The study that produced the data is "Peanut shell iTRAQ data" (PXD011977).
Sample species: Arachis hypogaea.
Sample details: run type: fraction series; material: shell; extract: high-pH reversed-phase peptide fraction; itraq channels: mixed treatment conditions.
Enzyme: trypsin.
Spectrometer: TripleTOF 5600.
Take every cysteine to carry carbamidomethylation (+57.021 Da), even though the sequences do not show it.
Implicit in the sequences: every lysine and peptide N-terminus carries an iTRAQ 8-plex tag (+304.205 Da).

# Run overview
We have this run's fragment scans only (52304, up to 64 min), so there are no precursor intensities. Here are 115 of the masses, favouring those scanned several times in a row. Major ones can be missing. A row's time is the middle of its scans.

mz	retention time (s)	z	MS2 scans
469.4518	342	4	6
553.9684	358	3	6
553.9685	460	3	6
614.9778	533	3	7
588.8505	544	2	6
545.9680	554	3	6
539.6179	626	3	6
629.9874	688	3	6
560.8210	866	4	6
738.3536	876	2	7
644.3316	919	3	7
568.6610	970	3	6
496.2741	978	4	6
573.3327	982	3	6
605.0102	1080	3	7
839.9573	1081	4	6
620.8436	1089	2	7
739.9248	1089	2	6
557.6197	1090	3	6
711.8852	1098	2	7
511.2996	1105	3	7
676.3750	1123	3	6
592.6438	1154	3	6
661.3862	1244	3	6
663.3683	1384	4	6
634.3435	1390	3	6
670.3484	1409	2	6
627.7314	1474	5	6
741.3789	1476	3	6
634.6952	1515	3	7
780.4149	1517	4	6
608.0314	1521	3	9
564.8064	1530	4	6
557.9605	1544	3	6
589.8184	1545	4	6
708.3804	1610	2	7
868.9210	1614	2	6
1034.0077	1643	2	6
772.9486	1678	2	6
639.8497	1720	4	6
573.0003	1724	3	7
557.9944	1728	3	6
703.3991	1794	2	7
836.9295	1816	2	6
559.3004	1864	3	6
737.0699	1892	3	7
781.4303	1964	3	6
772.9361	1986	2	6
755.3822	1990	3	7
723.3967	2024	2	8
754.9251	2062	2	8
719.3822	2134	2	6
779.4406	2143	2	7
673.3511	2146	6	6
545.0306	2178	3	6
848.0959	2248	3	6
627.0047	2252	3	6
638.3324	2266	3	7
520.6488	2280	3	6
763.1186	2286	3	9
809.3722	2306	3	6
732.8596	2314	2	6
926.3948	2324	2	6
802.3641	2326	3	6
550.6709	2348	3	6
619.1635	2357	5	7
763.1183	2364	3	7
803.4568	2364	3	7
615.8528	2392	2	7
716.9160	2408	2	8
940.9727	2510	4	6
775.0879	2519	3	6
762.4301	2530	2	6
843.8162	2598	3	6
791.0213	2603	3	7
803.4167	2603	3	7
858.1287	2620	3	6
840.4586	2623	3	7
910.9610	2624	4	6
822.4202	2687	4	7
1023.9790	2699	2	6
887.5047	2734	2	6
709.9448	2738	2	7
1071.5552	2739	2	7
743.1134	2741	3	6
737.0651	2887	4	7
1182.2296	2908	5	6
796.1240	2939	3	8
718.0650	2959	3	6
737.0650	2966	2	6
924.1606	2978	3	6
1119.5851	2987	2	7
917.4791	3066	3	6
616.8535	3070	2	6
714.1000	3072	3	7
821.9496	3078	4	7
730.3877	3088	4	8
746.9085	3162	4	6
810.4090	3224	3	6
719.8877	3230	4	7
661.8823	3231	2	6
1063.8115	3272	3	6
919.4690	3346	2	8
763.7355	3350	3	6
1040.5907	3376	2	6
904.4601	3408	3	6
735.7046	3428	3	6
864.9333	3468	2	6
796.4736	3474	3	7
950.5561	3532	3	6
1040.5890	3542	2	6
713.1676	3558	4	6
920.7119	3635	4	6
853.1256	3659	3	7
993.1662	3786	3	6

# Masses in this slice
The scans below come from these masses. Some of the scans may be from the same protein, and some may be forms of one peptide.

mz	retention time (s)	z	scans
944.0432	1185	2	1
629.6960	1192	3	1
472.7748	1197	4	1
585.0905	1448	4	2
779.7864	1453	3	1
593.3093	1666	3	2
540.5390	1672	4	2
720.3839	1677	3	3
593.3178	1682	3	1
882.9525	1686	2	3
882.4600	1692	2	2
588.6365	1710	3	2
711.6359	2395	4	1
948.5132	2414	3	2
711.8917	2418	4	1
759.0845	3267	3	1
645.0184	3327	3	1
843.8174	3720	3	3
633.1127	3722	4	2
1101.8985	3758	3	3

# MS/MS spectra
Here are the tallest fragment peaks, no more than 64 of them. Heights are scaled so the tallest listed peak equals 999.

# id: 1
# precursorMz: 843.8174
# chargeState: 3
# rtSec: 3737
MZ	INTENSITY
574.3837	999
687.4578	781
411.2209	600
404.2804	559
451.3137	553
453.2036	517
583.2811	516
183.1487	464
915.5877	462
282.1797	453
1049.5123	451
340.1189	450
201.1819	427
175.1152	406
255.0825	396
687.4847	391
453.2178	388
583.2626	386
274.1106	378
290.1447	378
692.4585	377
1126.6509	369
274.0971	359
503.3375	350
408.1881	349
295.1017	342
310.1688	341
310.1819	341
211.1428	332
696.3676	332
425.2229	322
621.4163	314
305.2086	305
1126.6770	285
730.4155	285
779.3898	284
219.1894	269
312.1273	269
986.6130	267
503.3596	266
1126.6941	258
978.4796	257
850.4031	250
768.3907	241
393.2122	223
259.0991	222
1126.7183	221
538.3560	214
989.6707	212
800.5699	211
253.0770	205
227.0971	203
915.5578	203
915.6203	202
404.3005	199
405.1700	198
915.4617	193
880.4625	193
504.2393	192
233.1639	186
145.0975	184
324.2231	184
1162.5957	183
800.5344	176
Peak labels: 451.31 y1, 538.36 y2, 768.39 y4, 915.46 y5, 404.28 b1, 503.34 b2, 574.38 b3, 687.46 b4, 800.57 b5, 915.59 b6, 986.61 b7, 1126.68 b9-H2O, 305.21 intact tag
Top candidate: VVALLDAASFPILFDN[Deamidated]SK - probable
Source protein: Allene oxide synthase (Ahy_B03g068169, A0A445A908)

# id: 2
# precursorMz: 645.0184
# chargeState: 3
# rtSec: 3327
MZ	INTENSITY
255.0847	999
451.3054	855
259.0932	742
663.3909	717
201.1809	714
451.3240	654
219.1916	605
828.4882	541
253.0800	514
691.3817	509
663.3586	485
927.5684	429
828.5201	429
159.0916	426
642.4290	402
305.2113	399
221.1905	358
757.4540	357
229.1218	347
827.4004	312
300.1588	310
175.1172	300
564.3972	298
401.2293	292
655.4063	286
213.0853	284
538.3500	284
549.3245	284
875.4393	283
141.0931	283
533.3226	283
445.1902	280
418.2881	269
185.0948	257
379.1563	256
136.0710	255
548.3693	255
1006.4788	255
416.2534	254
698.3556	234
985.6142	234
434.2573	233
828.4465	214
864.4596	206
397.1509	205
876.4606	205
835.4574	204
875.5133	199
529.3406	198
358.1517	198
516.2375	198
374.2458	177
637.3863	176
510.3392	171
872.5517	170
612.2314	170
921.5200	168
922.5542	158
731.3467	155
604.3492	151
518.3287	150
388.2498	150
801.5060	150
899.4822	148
Peak labels: 175.12 y1, 416.25 y3, 529.34 y4, 642.43 y5, 757.45 y6, 828.49 y7, 927.57 y8, 549.32 b2, 663.36 b3, 875.44 b5, 1006.48 b6, 305.21 intact tag
Top candidate: PFNPDMVADLIQLR - secure
Source protein: Armadillo-like repeats domain-containing protein (Ahy_A08g040696, A0A445BZZ7)

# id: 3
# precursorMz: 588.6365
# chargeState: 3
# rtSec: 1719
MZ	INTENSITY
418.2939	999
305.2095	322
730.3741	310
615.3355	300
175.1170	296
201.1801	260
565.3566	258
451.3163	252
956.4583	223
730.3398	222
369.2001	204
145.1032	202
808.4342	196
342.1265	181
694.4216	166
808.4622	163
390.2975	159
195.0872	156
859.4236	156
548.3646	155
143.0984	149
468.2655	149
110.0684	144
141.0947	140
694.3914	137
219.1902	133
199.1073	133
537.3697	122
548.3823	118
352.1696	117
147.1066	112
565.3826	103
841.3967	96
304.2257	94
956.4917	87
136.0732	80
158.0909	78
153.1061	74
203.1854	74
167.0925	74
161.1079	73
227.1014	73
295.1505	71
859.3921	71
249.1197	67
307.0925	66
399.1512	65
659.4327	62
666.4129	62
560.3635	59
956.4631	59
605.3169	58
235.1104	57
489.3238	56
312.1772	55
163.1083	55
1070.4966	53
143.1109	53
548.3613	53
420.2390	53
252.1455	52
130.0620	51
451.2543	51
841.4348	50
Peak labels: 175.12 y1, 312.18 y2, 369.20 y3, 468.27 y4, 615.34 y5, 730.37 y6, 859.39 y7, 956.46 y8, 1070.50 y9, 418.29 b1, 565.36 b2, 694.42 b3, 808.46 b4, 158.09 y1-NH3, 295.15 y2-NH3, 352.17 y3-NH3, 841.40 y7-H2O, 390.30 a1, 537.37 a2, 666.41 a3, 167.09 int GH-CO, 195.09 int GH, 199.11 int PE-CO, 227.10 int PE, 342.13 int PED, 110.07 imm H, 305.21 intact tag
Top candidate: IFENPEDFVGHR - secure
Source protein: Allene oxide synthase (Ahy_B03g068169, A0A445A908)

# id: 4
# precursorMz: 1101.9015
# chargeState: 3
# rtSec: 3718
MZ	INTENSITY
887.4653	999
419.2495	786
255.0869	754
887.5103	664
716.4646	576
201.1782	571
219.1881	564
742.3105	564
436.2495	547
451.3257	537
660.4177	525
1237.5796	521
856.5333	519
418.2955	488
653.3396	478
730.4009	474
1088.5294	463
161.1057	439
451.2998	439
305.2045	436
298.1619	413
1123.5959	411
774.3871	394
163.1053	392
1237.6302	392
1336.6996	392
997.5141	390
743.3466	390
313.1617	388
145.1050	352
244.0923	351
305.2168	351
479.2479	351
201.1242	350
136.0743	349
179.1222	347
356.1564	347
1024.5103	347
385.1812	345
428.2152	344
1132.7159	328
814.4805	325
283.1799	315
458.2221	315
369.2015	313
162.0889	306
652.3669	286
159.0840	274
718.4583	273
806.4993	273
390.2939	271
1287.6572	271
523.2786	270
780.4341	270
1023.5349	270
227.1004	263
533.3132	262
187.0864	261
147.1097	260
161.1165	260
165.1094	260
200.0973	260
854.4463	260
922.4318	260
Peak labels: 1088.53 y9, 436.25 b1, 523.28 b2, 780.43 b5, 1024.51 b7, 1237.58 b9, 743.35 y6-NH3
Top candidate: MSASVDEVNVPGSLALDLIEQAEVEVER - outside chance
Source protein: 65-kDa microtubule-associated protein (Ahy_B07g088720, A0A444YF82), if the peptide is right

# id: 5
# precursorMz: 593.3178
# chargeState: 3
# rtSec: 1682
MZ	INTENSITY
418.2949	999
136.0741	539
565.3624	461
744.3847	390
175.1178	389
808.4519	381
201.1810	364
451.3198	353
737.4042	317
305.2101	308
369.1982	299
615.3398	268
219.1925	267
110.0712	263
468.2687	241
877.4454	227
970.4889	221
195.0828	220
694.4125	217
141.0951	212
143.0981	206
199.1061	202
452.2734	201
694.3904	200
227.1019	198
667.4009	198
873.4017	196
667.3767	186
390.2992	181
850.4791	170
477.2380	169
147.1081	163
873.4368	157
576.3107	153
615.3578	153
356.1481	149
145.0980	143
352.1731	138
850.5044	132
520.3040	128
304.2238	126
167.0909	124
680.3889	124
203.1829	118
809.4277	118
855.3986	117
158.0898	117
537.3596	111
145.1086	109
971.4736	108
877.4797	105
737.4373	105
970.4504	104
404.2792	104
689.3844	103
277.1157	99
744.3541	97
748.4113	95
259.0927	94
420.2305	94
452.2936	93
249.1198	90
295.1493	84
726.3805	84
Peak labels: 175.12 y1, 369.20 y3, 468.27 y4, 615.34 y5, 744.38 y6, 873.44 y7, 970.49 y8, 418.29 b1, 565.36 b2, 694.41 b3, 808.45 b4, 158.09 y1-NH3, 295.15 y2-NH3, 352.17 y3-NH3, 726.38 y6-H2O, 855.40 y7-H2O, 390.30 a1, 537.36 a2, 356.15 int PEE, 110.07 imm H
Top candidate: IFENPEEFVGHR - probable
Source protein: a variant or close relative of Allene oxide synthase (Ahy_B03g068169, A0A445A908)

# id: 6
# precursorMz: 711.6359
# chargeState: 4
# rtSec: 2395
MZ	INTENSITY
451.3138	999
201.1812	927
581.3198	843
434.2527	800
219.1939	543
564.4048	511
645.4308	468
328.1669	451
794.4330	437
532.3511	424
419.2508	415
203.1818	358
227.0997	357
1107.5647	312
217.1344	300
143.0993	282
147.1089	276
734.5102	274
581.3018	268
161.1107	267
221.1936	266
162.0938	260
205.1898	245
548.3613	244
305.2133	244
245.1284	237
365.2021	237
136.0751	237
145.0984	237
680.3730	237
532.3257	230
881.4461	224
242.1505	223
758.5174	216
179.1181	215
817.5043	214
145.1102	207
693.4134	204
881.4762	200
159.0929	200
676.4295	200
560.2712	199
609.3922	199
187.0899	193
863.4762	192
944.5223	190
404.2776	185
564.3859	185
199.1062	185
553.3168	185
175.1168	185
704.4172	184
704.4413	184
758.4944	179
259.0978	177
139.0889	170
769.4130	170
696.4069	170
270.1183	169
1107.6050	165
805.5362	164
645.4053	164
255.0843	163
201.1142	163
Peak labels: 451.31 y1, 564.40 y2, 734.51 y4, 805.54 y5, 434.25 b1, 581.32 b2, 794.43 b4, 881.48 b5, 1107.56 b7, 242.15 int AGI, 560.27 int PFTVD, 305.21 intact tag
Top candidate: EFVNSPEVPFTVDGSEAGILK - probable
Source protein: Carboxypeptidase (Ahy_B09g098868, A0A444XSB2)

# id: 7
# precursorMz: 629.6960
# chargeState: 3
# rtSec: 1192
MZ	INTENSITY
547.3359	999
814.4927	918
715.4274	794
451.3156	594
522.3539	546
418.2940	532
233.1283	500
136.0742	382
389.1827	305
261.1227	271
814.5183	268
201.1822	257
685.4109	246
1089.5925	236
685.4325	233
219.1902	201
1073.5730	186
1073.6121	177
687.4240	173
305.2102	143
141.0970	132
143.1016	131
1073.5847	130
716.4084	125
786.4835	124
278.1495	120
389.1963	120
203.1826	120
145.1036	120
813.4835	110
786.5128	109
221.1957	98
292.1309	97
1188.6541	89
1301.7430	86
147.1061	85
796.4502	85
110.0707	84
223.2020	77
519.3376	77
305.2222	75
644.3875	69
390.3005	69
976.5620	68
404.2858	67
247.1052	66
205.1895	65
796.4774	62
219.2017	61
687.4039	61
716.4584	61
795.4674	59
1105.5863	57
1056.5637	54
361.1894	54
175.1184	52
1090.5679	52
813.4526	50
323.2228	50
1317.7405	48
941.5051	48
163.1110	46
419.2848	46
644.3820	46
Peak labels: 451.32 y1, 522.35 y2, 685.41 y3, 1073.58 y6, 418.29 b1, 547.34 b2, 644.39 b3, 715.43 b4, 814.49 b5, 795.47 y4-H2O, 796.45 y4-NH3, 1056.56 y6-NH3, 796.48 b5-H2O, 390.30 a1, 519.34 a2, 233.13 int PY-CO, 261.12 int PY, 389.18 int PYQ, 136.07 imm Y, 305.21 intact tag
Top candidate: IEPAVPYQYAK - secure
Source protein: Allene oxide synthase (Ahy_B03g068169, A0A445A908)

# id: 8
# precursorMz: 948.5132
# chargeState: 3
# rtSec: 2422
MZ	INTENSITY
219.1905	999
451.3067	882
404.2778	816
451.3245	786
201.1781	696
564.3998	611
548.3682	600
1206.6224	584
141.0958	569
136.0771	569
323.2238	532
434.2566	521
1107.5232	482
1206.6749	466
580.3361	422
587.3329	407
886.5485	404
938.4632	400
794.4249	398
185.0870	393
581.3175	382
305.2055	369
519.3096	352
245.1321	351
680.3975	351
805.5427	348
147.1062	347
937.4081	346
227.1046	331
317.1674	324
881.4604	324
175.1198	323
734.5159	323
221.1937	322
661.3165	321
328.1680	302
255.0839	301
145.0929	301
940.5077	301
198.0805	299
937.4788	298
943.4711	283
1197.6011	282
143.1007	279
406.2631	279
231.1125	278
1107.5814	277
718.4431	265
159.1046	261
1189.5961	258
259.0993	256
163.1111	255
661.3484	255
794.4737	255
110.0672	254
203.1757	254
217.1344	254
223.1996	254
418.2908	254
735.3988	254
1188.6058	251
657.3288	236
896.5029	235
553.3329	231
The same neutral mass as scan 6, in a different charge state and at about the same time. The peaks in common include scan 6's b2, b4, b5, b7, y1, y2, y4 and y5.
Peak labels: 451.32 y1, 564.40 y2, 734.52 y4, 805.54 y5, 434.26 b1, 581.32 b2, 680.40 b3, 794.42 b4, 881.46 b5, 1107.58 b7, 1206.62 b8, 1188.61 b8-H2O, 1189.60 b8-NH3, 406.26 a1, 553.33 a2
Top candidate: EFVNSPEVPFTVDGSEAGILK - secure
Source protein: Carboxypeptidase (Ahy_B09g098868, A0A444XSB2)

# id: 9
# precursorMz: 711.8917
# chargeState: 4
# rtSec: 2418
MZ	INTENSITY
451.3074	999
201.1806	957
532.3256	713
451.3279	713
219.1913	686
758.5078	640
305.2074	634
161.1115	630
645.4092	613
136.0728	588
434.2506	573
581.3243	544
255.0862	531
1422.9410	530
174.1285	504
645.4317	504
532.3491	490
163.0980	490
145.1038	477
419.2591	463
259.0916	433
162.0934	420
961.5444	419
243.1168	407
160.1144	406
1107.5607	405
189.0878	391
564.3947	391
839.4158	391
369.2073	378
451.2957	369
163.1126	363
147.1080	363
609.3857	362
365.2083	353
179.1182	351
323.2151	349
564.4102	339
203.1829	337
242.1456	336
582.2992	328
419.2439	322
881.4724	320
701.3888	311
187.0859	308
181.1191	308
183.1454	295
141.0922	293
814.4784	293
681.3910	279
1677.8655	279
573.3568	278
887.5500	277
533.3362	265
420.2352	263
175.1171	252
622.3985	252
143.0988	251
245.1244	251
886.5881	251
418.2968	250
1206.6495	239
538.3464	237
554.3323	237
Peak labels: 564.39 y2, 434.25 b1, 581.32 b2, 881.47 b5, 1107.56 b7, 1206.65 b8
Top candidate: EFVNSPEVPFTVDGSEAGILK selected as M+1 - uncertain
Source protein: Carboxypeptidase (Ahy_B09g098868, A0A444XSB2), if the peptide is right

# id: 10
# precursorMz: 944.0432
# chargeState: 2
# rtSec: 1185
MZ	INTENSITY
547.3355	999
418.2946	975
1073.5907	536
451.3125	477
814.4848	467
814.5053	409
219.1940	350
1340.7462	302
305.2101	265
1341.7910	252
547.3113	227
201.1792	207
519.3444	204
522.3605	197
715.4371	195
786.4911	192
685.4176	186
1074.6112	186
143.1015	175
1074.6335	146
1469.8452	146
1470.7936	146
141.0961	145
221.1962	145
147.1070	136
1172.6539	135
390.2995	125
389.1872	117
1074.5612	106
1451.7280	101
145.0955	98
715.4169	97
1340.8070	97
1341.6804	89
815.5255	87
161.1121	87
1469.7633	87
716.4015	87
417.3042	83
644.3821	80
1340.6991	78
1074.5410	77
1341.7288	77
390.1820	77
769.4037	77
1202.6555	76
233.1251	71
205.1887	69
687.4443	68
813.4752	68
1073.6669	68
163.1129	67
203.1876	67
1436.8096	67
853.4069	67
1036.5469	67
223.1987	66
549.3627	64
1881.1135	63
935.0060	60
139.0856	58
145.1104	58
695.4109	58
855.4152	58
The same neutral mass as scan 7, at another charge and at about the same time. Recurring here: that scan's b2, b3, b4, b5, y1, y2, y3 and y6.
Peak labels: 451.31 y1, 522.36 y2, 685.42 y3, 813.48 y4, 1073.59 y6, 1172.65 y7, 1340.75 y9, 418.29 b1, 547.34 b2, 644.38 b3, 715.44 b4, 814.51 b5, 1074.61 b7, 1202.66 b8, 390.30 a1, 519.34 a2, 305.21 intact tag
Top candidate: IEPAVPYQYAK - secure
Source protein: Allene oxide synthase (Ahy_B03g068169, A0A445A908)

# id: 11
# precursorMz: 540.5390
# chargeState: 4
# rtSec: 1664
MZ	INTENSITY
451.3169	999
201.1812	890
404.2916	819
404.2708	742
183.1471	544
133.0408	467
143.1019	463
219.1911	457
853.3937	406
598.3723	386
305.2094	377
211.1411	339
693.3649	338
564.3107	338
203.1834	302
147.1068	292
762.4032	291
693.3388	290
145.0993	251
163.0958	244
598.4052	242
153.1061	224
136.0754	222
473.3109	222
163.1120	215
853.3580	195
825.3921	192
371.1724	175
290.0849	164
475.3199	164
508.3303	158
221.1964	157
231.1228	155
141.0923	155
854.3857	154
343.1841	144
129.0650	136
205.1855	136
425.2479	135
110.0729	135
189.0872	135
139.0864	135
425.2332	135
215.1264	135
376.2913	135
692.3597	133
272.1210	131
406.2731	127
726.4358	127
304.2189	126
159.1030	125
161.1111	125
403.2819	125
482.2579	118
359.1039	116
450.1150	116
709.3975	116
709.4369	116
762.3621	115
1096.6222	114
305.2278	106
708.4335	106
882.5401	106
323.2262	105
Peak labels: 451.32 y1, 726.44 y3, 882.54 y5, 1096.62 y7, 564.31 b2, 693.36 b3, 853.39 b4, 708.43 y3-H2O, 376.29 a1, 825.39 a4, 305.21 intact tag
Top candidate: VCECPLVDGVQFK - secure
Source protein: EGF-like domain-containing protein (Ahy_A09g042227, A0A445BF67)

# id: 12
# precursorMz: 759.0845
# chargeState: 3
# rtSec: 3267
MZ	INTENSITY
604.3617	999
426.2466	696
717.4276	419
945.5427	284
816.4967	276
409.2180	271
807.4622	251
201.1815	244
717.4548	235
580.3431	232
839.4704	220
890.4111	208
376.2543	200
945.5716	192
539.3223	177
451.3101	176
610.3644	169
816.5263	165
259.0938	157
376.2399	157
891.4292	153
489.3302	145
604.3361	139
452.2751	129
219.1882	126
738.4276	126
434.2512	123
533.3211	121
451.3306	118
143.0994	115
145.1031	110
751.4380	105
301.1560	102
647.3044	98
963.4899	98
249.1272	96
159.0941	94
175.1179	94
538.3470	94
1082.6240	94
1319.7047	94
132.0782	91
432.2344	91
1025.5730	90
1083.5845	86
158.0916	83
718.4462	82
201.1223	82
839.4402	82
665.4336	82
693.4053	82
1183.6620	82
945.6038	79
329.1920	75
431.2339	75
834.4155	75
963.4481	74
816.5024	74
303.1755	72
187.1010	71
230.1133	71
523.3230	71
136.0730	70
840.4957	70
Peak labels: 175.12 y1, 329.19 y3, 426.25 y4, 539.32 y5, 610.36 y6, 738.43 y7, 839.47 y8, 1025.57 y10, 1183.66 y12, 376.25 b1, 489.33 b2, 604.36 b3, 717.45 b4, 816.50 b5, 945.54 b6, 158.09 y1-NH3, 409.22 y4-NH3, 1319.70 b10-H2O, 201.12 int VT, 230.11 int TQ
Top candidate: ALDLVEFTGSVTQALPGPR - secure
Source protein: Armadillo-like repeats domain-containing protein (Ahy_A08g040696, A0A445BZZ7)
Apparently also in the isolation window: FAGIGGVSEFLGWTDQQR [z=3] - 303.18 y2, 431.23 y3, 647.30 y5, 807.46 b6, 890.41 y7

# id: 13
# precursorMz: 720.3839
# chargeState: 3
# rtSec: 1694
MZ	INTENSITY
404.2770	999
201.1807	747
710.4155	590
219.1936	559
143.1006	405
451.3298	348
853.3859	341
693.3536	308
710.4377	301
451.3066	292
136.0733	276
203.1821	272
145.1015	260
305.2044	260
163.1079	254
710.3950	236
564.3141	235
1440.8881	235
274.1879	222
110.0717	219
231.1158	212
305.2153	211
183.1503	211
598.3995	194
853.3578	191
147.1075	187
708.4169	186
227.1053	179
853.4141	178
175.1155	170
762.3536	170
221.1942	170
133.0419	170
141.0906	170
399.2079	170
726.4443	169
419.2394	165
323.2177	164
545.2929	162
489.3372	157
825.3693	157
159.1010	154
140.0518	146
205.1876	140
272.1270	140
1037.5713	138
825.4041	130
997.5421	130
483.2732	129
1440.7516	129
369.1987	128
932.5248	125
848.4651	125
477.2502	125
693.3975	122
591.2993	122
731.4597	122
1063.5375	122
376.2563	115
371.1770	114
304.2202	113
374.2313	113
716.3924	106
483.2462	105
The same neutral mass as scan 11, in a different charge state. Shared peaks include scan 11's b2, b3, b4 and y3.
Peak labels: 726.44 y3, 997.54 y6, 404.28 b1, 564.31 b2, 693.35 b3, 853.39 b4, 1063.54 b6, 133.04 imm C(cam)
Top candidate: VCECPLVDGVQFK - secure
Source protein: EGF-like domain-containing protein (Ahy_A09g042227, A0A445BF67)

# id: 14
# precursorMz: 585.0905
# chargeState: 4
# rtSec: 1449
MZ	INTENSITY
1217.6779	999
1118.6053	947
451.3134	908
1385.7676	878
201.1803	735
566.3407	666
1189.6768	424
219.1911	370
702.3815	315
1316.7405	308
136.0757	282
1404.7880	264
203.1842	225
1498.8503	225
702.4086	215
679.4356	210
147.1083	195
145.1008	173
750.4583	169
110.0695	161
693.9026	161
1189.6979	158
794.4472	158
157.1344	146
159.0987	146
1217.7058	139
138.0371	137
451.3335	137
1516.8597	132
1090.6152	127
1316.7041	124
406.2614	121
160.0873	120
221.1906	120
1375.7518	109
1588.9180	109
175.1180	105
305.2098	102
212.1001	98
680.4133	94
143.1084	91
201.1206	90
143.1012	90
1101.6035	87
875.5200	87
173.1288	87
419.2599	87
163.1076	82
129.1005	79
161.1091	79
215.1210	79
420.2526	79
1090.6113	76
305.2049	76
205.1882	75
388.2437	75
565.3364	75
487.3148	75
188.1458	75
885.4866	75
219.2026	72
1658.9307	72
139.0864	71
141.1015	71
Peak labels: 451.31 y1, 566.34 y2, 679.44 y3, 750.46 y4, 406.26 b1, 875.52 b5, 1118.61 b8, 1217.68 b9, 1316.74 b10, 702.38 b11 2+, 1516.86 b12, 794.45 b13 2+, 1658.93 b14, 487.31 b2-H2O, 1385.77 b11-H2O, 1498.85 b12-H2O, 1090.61 a8, 1189.68 a9, 173.13 int SL-CO, 201.12 int SL, 305.21 intact tag
Top candidate: TVVRDEGGVVSLAALDK - secure
Source protein: Allene oxide synthase (Ahy_B03g068169, A0A445A908)

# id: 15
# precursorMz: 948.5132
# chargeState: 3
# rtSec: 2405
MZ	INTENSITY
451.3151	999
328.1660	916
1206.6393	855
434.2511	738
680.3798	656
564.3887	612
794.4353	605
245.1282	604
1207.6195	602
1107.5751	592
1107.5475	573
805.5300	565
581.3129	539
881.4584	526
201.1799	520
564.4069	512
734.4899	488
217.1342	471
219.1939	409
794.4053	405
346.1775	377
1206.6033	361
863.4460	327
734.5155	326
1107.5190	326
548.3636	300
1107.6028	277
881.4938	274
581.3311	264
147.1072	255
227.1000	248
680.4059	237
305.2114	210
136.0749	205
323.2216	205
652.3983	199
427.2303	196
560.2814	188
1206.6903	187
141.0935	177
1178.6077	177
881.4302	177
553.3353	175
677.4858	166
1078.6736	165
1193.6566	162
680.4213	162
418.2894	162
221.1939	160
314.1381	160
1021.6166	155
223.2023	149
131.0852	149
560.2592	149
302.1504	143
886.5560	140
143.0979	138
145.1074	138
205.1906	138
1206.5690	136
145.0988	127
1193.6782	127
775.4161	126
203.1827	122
The same precursor as scan 8 and at about the same time. Shared peaks include scan 8's b4, b5, b7, b8, y1, y2, y4 and y5.
Peak labels: 451.32 y1, 564.41 y2, 677.49 y3, 734.52 y4, 805.53 y5, 1021.62 y7, 1193.68 y9, 434.25 b1, 581.33 b2, 680.38 b3, 794.44 b4, 881.46 b5, 1107.58 b7, 1206.64 b8, 863.45 b5-H2O, 553.34 a2, 652.40 a3, 328.17 int PFT-H2O, 346.18 int PFT, 305.21 intact tag
Top candidate: EFVNSPEVPFTVDGSEAGILK - secure
Source protein: Carboxypeptidase (Ahy_B09g098868, A0A444XSB2)

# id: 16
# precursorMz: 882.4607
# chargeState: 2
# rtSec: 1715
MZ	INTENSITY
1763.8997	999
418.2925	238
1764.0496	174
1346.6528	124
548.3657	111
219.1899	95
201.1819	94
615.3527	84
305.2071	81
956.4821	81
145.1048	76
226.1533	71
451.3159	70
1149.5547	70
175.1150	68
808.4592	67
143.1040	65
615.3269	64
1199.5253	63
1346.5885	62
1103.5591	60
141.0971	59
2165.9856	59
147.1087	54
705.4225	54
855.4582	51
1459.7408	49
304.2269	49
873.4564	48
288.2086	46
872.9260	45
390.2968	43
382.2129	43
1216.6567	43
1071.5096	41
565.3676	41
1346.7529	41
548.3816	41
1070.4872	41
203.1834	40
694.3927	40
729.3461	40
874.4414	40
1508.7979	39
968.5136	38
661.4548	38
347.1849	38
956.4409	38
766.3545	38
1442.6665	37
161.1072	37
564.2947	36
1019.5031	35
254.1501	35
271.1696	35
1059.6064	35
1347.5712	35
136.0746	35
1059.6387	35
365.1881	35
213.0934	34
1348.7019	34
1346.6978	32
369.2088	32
Same neutral mass as scan 3, in a different charge state and at about the same time. The peaks in common include scan 3's b1, y1, y5, y8 and y9.
Peak labels: 175.12 y1, 615.33 y5, 956.44 y8, 1070.49 y9, 1199.53 y10, 1346.59 y11, 418.29 b1, 694.39 b3, 1149.55 b7, 390.30 a1, 305.21 intact tag
Top candidate: IFENPEDFVGHR - probable
Source protein: Allene oxide synthase (Ahy_B03g068169, A0A445A908)

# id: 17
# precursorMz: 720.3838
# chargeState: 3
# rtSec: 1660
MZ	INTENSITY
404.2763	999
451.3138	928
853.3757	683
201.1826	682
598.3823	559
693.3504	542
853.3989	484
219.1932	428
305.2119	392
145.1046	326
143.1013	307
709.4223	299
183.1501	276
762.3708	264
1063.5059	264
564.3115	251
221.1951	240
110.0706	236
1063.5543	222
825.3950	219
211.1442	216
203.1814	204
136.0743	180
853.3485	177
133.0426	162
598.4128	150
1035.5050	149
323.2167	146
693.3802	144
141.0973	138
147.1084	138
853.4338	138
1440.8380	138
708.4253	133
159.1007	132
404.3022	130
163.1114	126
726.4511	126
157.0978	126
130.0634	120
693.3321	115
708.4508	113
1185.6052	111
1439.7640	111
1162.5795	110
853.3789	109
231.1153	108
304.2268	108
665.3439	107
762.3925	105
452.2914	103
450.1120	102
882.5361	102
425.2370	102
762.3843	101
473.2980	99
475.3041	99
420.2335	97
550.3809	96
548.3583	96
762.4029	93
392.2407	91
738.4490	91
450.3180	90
The same precursor as scan 13. Shared peaks include that scan's b1, b2, b3, b4 and y3.
Peak labels: 451.31 y1, 598.38 y2, 726.45 y3, 882.54 y5, 404.28 b1, 564.31 b2, 693.35 b3, 853.38 b4, 1063.51 b6, 1162.58 b7, 708.43 y3-H2O, 709.42 y3-NH3, 665.34 a3, 425.24 int PLVD, 133.04 imm C(cam), 305.21 intact tag
Top candidate: VCECPLVDGVQFK - secure
Source protein: EGF-like domain-containing protein (Ahy_A09g042227, A0A445BF67)

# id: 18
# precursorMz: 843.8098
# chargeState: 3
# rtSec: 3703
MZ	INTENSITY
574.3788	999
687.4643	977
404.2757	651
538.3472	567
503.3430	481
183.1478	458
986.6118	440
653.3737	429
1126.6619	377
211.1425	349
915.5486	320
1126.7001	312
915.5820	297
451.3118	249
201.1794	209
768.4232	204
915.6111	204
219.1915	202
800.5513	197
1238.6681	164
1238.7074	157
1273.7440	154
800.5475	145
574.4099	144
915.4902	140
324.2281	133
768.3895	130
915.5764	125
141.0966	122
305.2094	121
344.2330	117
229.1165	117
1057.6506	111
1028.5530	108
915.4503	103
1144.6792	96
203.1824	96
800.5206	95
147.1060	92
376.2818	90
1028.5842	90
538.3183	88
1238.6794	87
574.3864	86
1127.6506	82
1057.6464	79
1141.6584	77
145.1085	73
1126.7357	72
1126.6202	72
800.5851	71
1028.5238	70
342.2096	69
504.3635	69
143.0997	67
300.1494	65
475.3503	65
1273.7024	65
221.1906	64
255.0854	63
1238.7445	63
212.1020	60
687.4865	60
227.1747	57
The same precursor as scan 1. Shared peaks include that scan's b3, b4, b5, b6, b7, y1, y2 and y4.
Peak labels: 451.31 y1, 538.35 y2, 653.37 y3, 768.39 y4, 915.49 y5, 1028.55 y6, 1141.66 y7, 1238.68 y8, 404.28 b1, 503.34 b2, 574.39 b3, 687.46 b4, 800.55 b5, 915.58 b6, 986.61 b7, 1057.65 b8, 1144.68 b9, 1126.66 b9-H2O, 1273.74 b10-H2O, 376.28 a1, 475.35 a2, 183.15 int PI-CO, 211.14 int PI, 227.17 int LL, 229.12 int LD, 324.23 int PIL, 305.21 intact tag
Top candidate: VVALLDAASFPILFDN[Deamidated]SK - secure
Source protein: Allene oxide synthase (Ahy_B03g068169, A0A445A908)

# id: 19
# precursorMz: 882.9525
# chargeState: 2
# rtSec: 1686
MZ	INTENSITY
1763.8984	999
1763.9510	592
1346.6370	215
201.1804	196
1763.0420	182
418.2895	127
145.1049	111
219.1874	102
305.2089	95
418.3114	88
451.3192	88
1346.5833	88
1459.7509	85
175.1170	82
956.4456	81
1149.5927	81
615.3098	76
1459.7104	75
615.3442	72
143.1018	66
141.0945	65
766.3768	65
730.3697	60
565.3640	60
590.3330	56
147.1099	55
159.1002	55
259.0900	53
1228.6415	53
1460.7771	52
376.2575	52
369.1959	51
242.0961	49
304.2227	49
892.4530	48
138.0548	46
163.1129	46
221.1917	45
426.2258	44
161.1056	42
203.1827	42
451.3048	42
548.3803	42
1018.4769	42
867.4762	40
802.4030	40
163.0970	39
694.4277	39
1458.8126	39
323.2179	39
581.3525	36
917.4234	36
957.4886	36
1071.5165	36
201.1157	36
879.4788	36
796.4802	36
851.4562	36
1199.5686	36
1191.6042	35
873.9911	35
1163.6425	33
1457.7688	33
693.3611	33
Peak labels: 175.12 y1, 369.20 y3, 615.34 y5, 730.37 y6, 956.45 y8, 1346.64 y11, 418.29 b1, 565.36 b2, 1149.59 b7, 1763.90 precursor
Top candidate: IFENPEDFVGHR selected as M+1 - secure
Source protein: Allene oxide synthase (Ahy_B03g068169, A0A445A908)

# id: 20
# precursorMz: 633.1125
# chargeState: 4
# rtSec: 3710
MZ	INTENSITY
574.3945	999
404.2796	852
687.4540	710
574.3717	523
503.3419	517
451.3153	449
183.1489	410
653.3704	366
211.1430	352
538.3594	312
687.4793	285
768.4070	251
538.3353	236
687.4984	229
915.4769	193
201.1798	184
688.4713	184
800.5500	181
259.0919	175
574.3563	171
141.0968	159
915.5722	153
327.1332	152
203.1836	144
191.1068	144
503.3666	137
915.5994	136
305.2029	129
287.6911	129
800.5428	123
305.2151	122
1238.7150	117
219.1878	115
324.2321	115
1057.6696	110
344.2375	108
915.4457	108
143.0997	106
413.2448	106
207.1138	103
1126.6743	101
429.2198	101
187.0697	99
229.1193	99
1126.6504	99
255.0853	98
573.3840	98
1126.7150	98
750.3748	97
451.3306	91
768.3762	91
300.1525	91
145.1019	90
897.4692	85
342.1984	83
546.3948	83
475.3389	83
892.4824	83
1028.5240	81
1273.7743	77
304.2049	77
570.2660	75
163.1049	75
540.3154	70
The same neutral mass as scan 1, in a different charge state and at about the same time. Shared peaks include that scan's b1, b2, b3, b6, y1, y2, y4 and y5.
Peak labels: 451.32 y1, 538.36 y2, 653.37 y3, 768.41 y4, 915.48 y5, 1238.72 y8, 404.28 b1, 503.34 b2, 574.39 b3, 687.48 b4, 800.55 b5, 915.57 b6, 1057.67 b8, 897.47 y5-H2O, 1126.67 b9-H2O, 546.39 a3, 183.15 int PI-CO, 211.14 int PI, 229.12 int LD, 324.23 int PIL, 305.22 intact tag
Top candidate: VVALLDAASFPILFDN[Deamidated]SK - secure
Source protein: Allene oxide synthase (Ahy_B03g068169, A0A445A908)

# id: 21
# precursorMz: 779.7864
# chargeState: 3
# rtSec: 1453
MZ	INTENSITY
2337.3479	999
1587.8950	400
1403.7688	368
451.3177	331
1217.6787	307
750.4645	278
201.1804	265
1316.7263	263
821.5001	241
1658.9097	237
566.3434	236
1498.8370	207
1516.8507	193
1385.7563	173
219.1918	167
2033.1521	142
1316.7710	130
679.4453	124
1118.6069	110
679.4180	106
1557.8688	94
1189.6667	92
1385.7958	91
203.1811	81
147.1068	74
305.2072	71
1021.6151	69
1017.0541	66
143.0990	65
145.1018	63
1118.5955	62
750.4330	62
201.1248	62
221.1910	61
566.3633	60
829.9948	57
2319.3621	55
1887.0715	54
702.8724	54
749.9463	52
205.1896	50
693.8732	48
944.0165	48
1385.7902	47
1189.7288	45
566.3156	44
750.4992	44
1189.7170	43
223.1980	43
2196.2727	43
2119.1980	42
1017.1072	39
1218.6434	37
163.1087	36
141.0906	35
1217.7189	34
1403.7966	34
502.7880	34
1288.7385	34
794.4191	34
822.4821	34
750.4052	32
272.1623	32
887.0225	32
Same neutral mass as scan 14, in a different charge state and at about the same time. Recurring here: that scan's b8, b9, b10, b12, b14, y1, y2 and y4.
Peak labels: 451.32 y1, 566.34 y2, 679.42 y3, 750.46 y4, 821.50 y5, 1021.62 y7, 502.79 b6 2+, 1118.61 b8, 1217.68 b9, 1316.73 b10, 1403.77 b11, 1516.85 b12, 1587.90 b13, 1658.91 b14, 1887.07 b16, 944.02 b16 2+, 1316.77 y11-NH3, 1385.76 b11-H2O, 693.87 b11-NH3 2+, 1498.84 b12-H2O, 750.43 b12-NH3 2+, 2337.35 precursor, 201.12 int SL
Top candidate: TVVRDEGGVVSLAALDK - secure
Source protein: Allene oxide synthase (Ahy_B03g068169, A0A445A908)

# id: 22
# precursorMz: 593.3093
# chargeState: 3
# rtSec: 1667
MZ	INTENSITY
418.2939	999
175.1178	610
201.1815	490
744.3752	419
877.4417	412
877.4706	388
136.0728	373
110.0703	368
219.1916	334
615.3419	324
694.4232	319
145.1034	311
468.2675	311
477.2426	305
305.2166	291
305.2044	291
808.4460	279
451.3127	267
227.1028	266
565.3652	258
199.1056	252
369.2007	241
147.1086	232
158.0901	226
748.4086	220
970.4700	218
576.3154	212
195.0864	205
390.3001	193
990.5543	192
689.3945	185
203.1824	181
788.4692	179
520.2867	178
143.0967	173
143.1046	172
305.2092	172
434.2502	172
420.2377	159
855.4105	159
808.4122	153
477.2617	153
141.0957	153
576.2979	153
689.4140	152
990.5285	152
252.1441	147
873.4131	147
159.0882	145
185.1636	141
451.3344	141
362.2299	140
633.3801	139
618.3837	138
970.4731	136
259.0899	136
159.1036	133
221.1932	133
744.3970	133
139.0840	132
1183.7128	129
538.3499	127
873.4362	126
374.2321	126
Same precursor as scan 5 and at about the same time. Recurring here: scan 5's b2, b4, y1, y3, y4, y5, y6 and y8.
Peak labels: 175.12 y1, 369.20 y3, 468.27 y4, 615.34 y5, 744.38 y6, 873.41 y7, 970.47 y8, 418.29 b1, 565.37 b2, 808.45 b4, 158.09 y1-NH3, 855.41 y7-H2O, 390.30 a1, 110.07 imm H, 305.21 intact tag
Top candidate: IFENPEEFVGHR - secure
Source protein: a variant or close relative of Allene oxide synthase (Ahy_B03g068169, A0A445A908)

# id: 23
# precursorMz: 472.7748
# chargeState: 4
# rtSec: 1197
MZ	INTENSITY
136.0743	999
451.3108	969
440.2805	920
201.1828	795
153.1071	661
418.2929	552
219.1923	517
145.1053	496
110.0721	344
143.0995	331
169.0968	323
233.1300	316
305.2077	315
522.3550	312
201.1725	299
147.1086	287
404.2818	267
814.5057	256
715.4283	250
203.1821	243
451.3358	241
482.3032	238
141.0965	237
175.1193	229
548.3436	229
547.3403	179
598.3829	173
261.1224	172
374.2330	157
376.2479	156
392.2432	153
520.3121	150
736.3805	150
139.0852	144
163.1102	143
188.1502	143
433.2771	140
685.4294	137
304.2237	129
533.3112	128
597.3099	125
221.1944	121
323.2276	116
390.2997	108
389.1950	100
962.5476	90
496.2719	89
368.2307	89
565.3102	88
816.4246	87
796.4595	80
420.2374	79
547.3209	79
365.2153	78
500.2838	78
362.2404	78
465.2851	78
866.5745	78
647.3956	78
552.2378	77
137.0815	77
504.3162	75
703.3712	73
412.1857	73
Peak labels: 451.31 y1, 522.36 y2, 685.43 y3, 418.29 b1, 547.34 b2, 715.43 b4, 814.51 b5, 796.46 y4-NH3, 390.30 a1, 365.22 int PAVP, 136.07 imm Y, 548.34 b2 iso1
Top candidate: IEPAVPYQYAK selected as M+1 - secure
Source protein: Allene oxide synthase (Ahy_B03g068169, A0A445A908)

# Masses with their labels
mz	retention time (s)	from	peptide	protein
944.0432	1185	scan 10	IEPAVPYQYAK	Allene oxide synthase (A0A445A908)
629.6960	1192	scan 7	IEPAVPYQYAK	Allene oxide synthase (A0A445A908)
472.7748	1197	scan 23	IEPAVPYQYAK selected as M+1	Allene oxide synthase (A0A445A908)
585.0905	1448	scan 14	TVVRDEGGVVSLAALDK	Allene oxide synthase (A0A445A908)
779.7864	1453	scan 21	TVVRDEGGVVSLAALDK	Allene oxide synthase (A0A445A908)
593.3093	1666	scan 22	IFENPEEFVGHR	a variant or close relative of Allene oxide synthase (A0A445A908)
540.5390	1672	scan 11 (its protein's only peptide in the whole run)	VCECPLVDGVQFK	EGF-like domain-containing protein (A0A445BF67) (rests on one peptide)
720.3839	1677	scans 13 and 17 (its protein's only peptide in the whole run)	VCECPLVDGVQFK	EGF-like domain-containing protein (A0A445BF67) (rests on one peptide)
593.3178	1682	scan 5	IFENPEEFVGHR	a variant or close relative of Allene oxide synthase (A0A445A908)
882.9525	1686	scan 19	IFENPEDFVGHR selected as M+1	Allene oxide synthase (A0A445A908)
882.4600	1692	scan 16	IFENPEDFVGHR	Allene oxide synthase (A0A445A908)
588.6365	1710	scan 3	IFENPEDFVGHR	Allene oxide synthase (A0A445A908)
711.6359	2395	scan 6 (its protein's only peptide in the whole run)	EFVNSPEVPFTVDGSEAGILK	Carboxypeptidase (A0A444XSB2) (rests on one peptide)
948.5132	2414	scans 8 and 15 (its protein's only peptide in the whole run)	EFVNSPEVPFTVDGSEAGILK	Carboxypeptidase (A0A444XSB2) (rests on one peptide)
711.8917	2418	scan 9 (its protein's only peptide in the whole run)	EFVNSPEVPFTVDGSEAGILK selected as M+1 (uncertain)	Carboxypeptidase (A0A444XSB2), if the peptide is right (rests on one peptide)
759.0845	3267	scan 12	ALDLVEFTGSVTQALPGPR	Armadillo-like repeats domain-containing protein (A0A445BZZ7)
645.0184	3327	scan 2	PFNPDMVADLIQLR	Armadillo-like repeats domain-containing protein (A0A445BZZ7)
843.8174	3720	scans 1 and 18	VVALLDAASFPILFDN[Deamidated]SK	Allene oxide synthase (A0A445A908)
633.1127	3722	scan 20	VVALLDAASFPILFDN[Deamidated]SK	Allene oxide synthase (A0A445A908)
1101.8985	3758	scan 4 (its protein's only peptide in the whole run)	MSASVDEVNVPGSLALDLIEQAEVEVER (only a guess)	65-kDa microtubule-associated protein (A0A444YF82), if the peptide is right (rests on one peptide)

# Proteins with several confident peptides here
- Scans 1, 3, 5, 7, 10, 14, 16, 18, 19, 20, 21, 22 and 23: 5 peptides of Allene oxide synthase (Ahy_B03g068169, A0A445A908) or of its close relatives.
- Scans 2 and 12: 2 peptides of Armadillo-like repeats domain-containing protein (Ahy_A08g040696, A0A445BZZ7). These scans cover residues 86-104 and 200-213 of its 330 residues.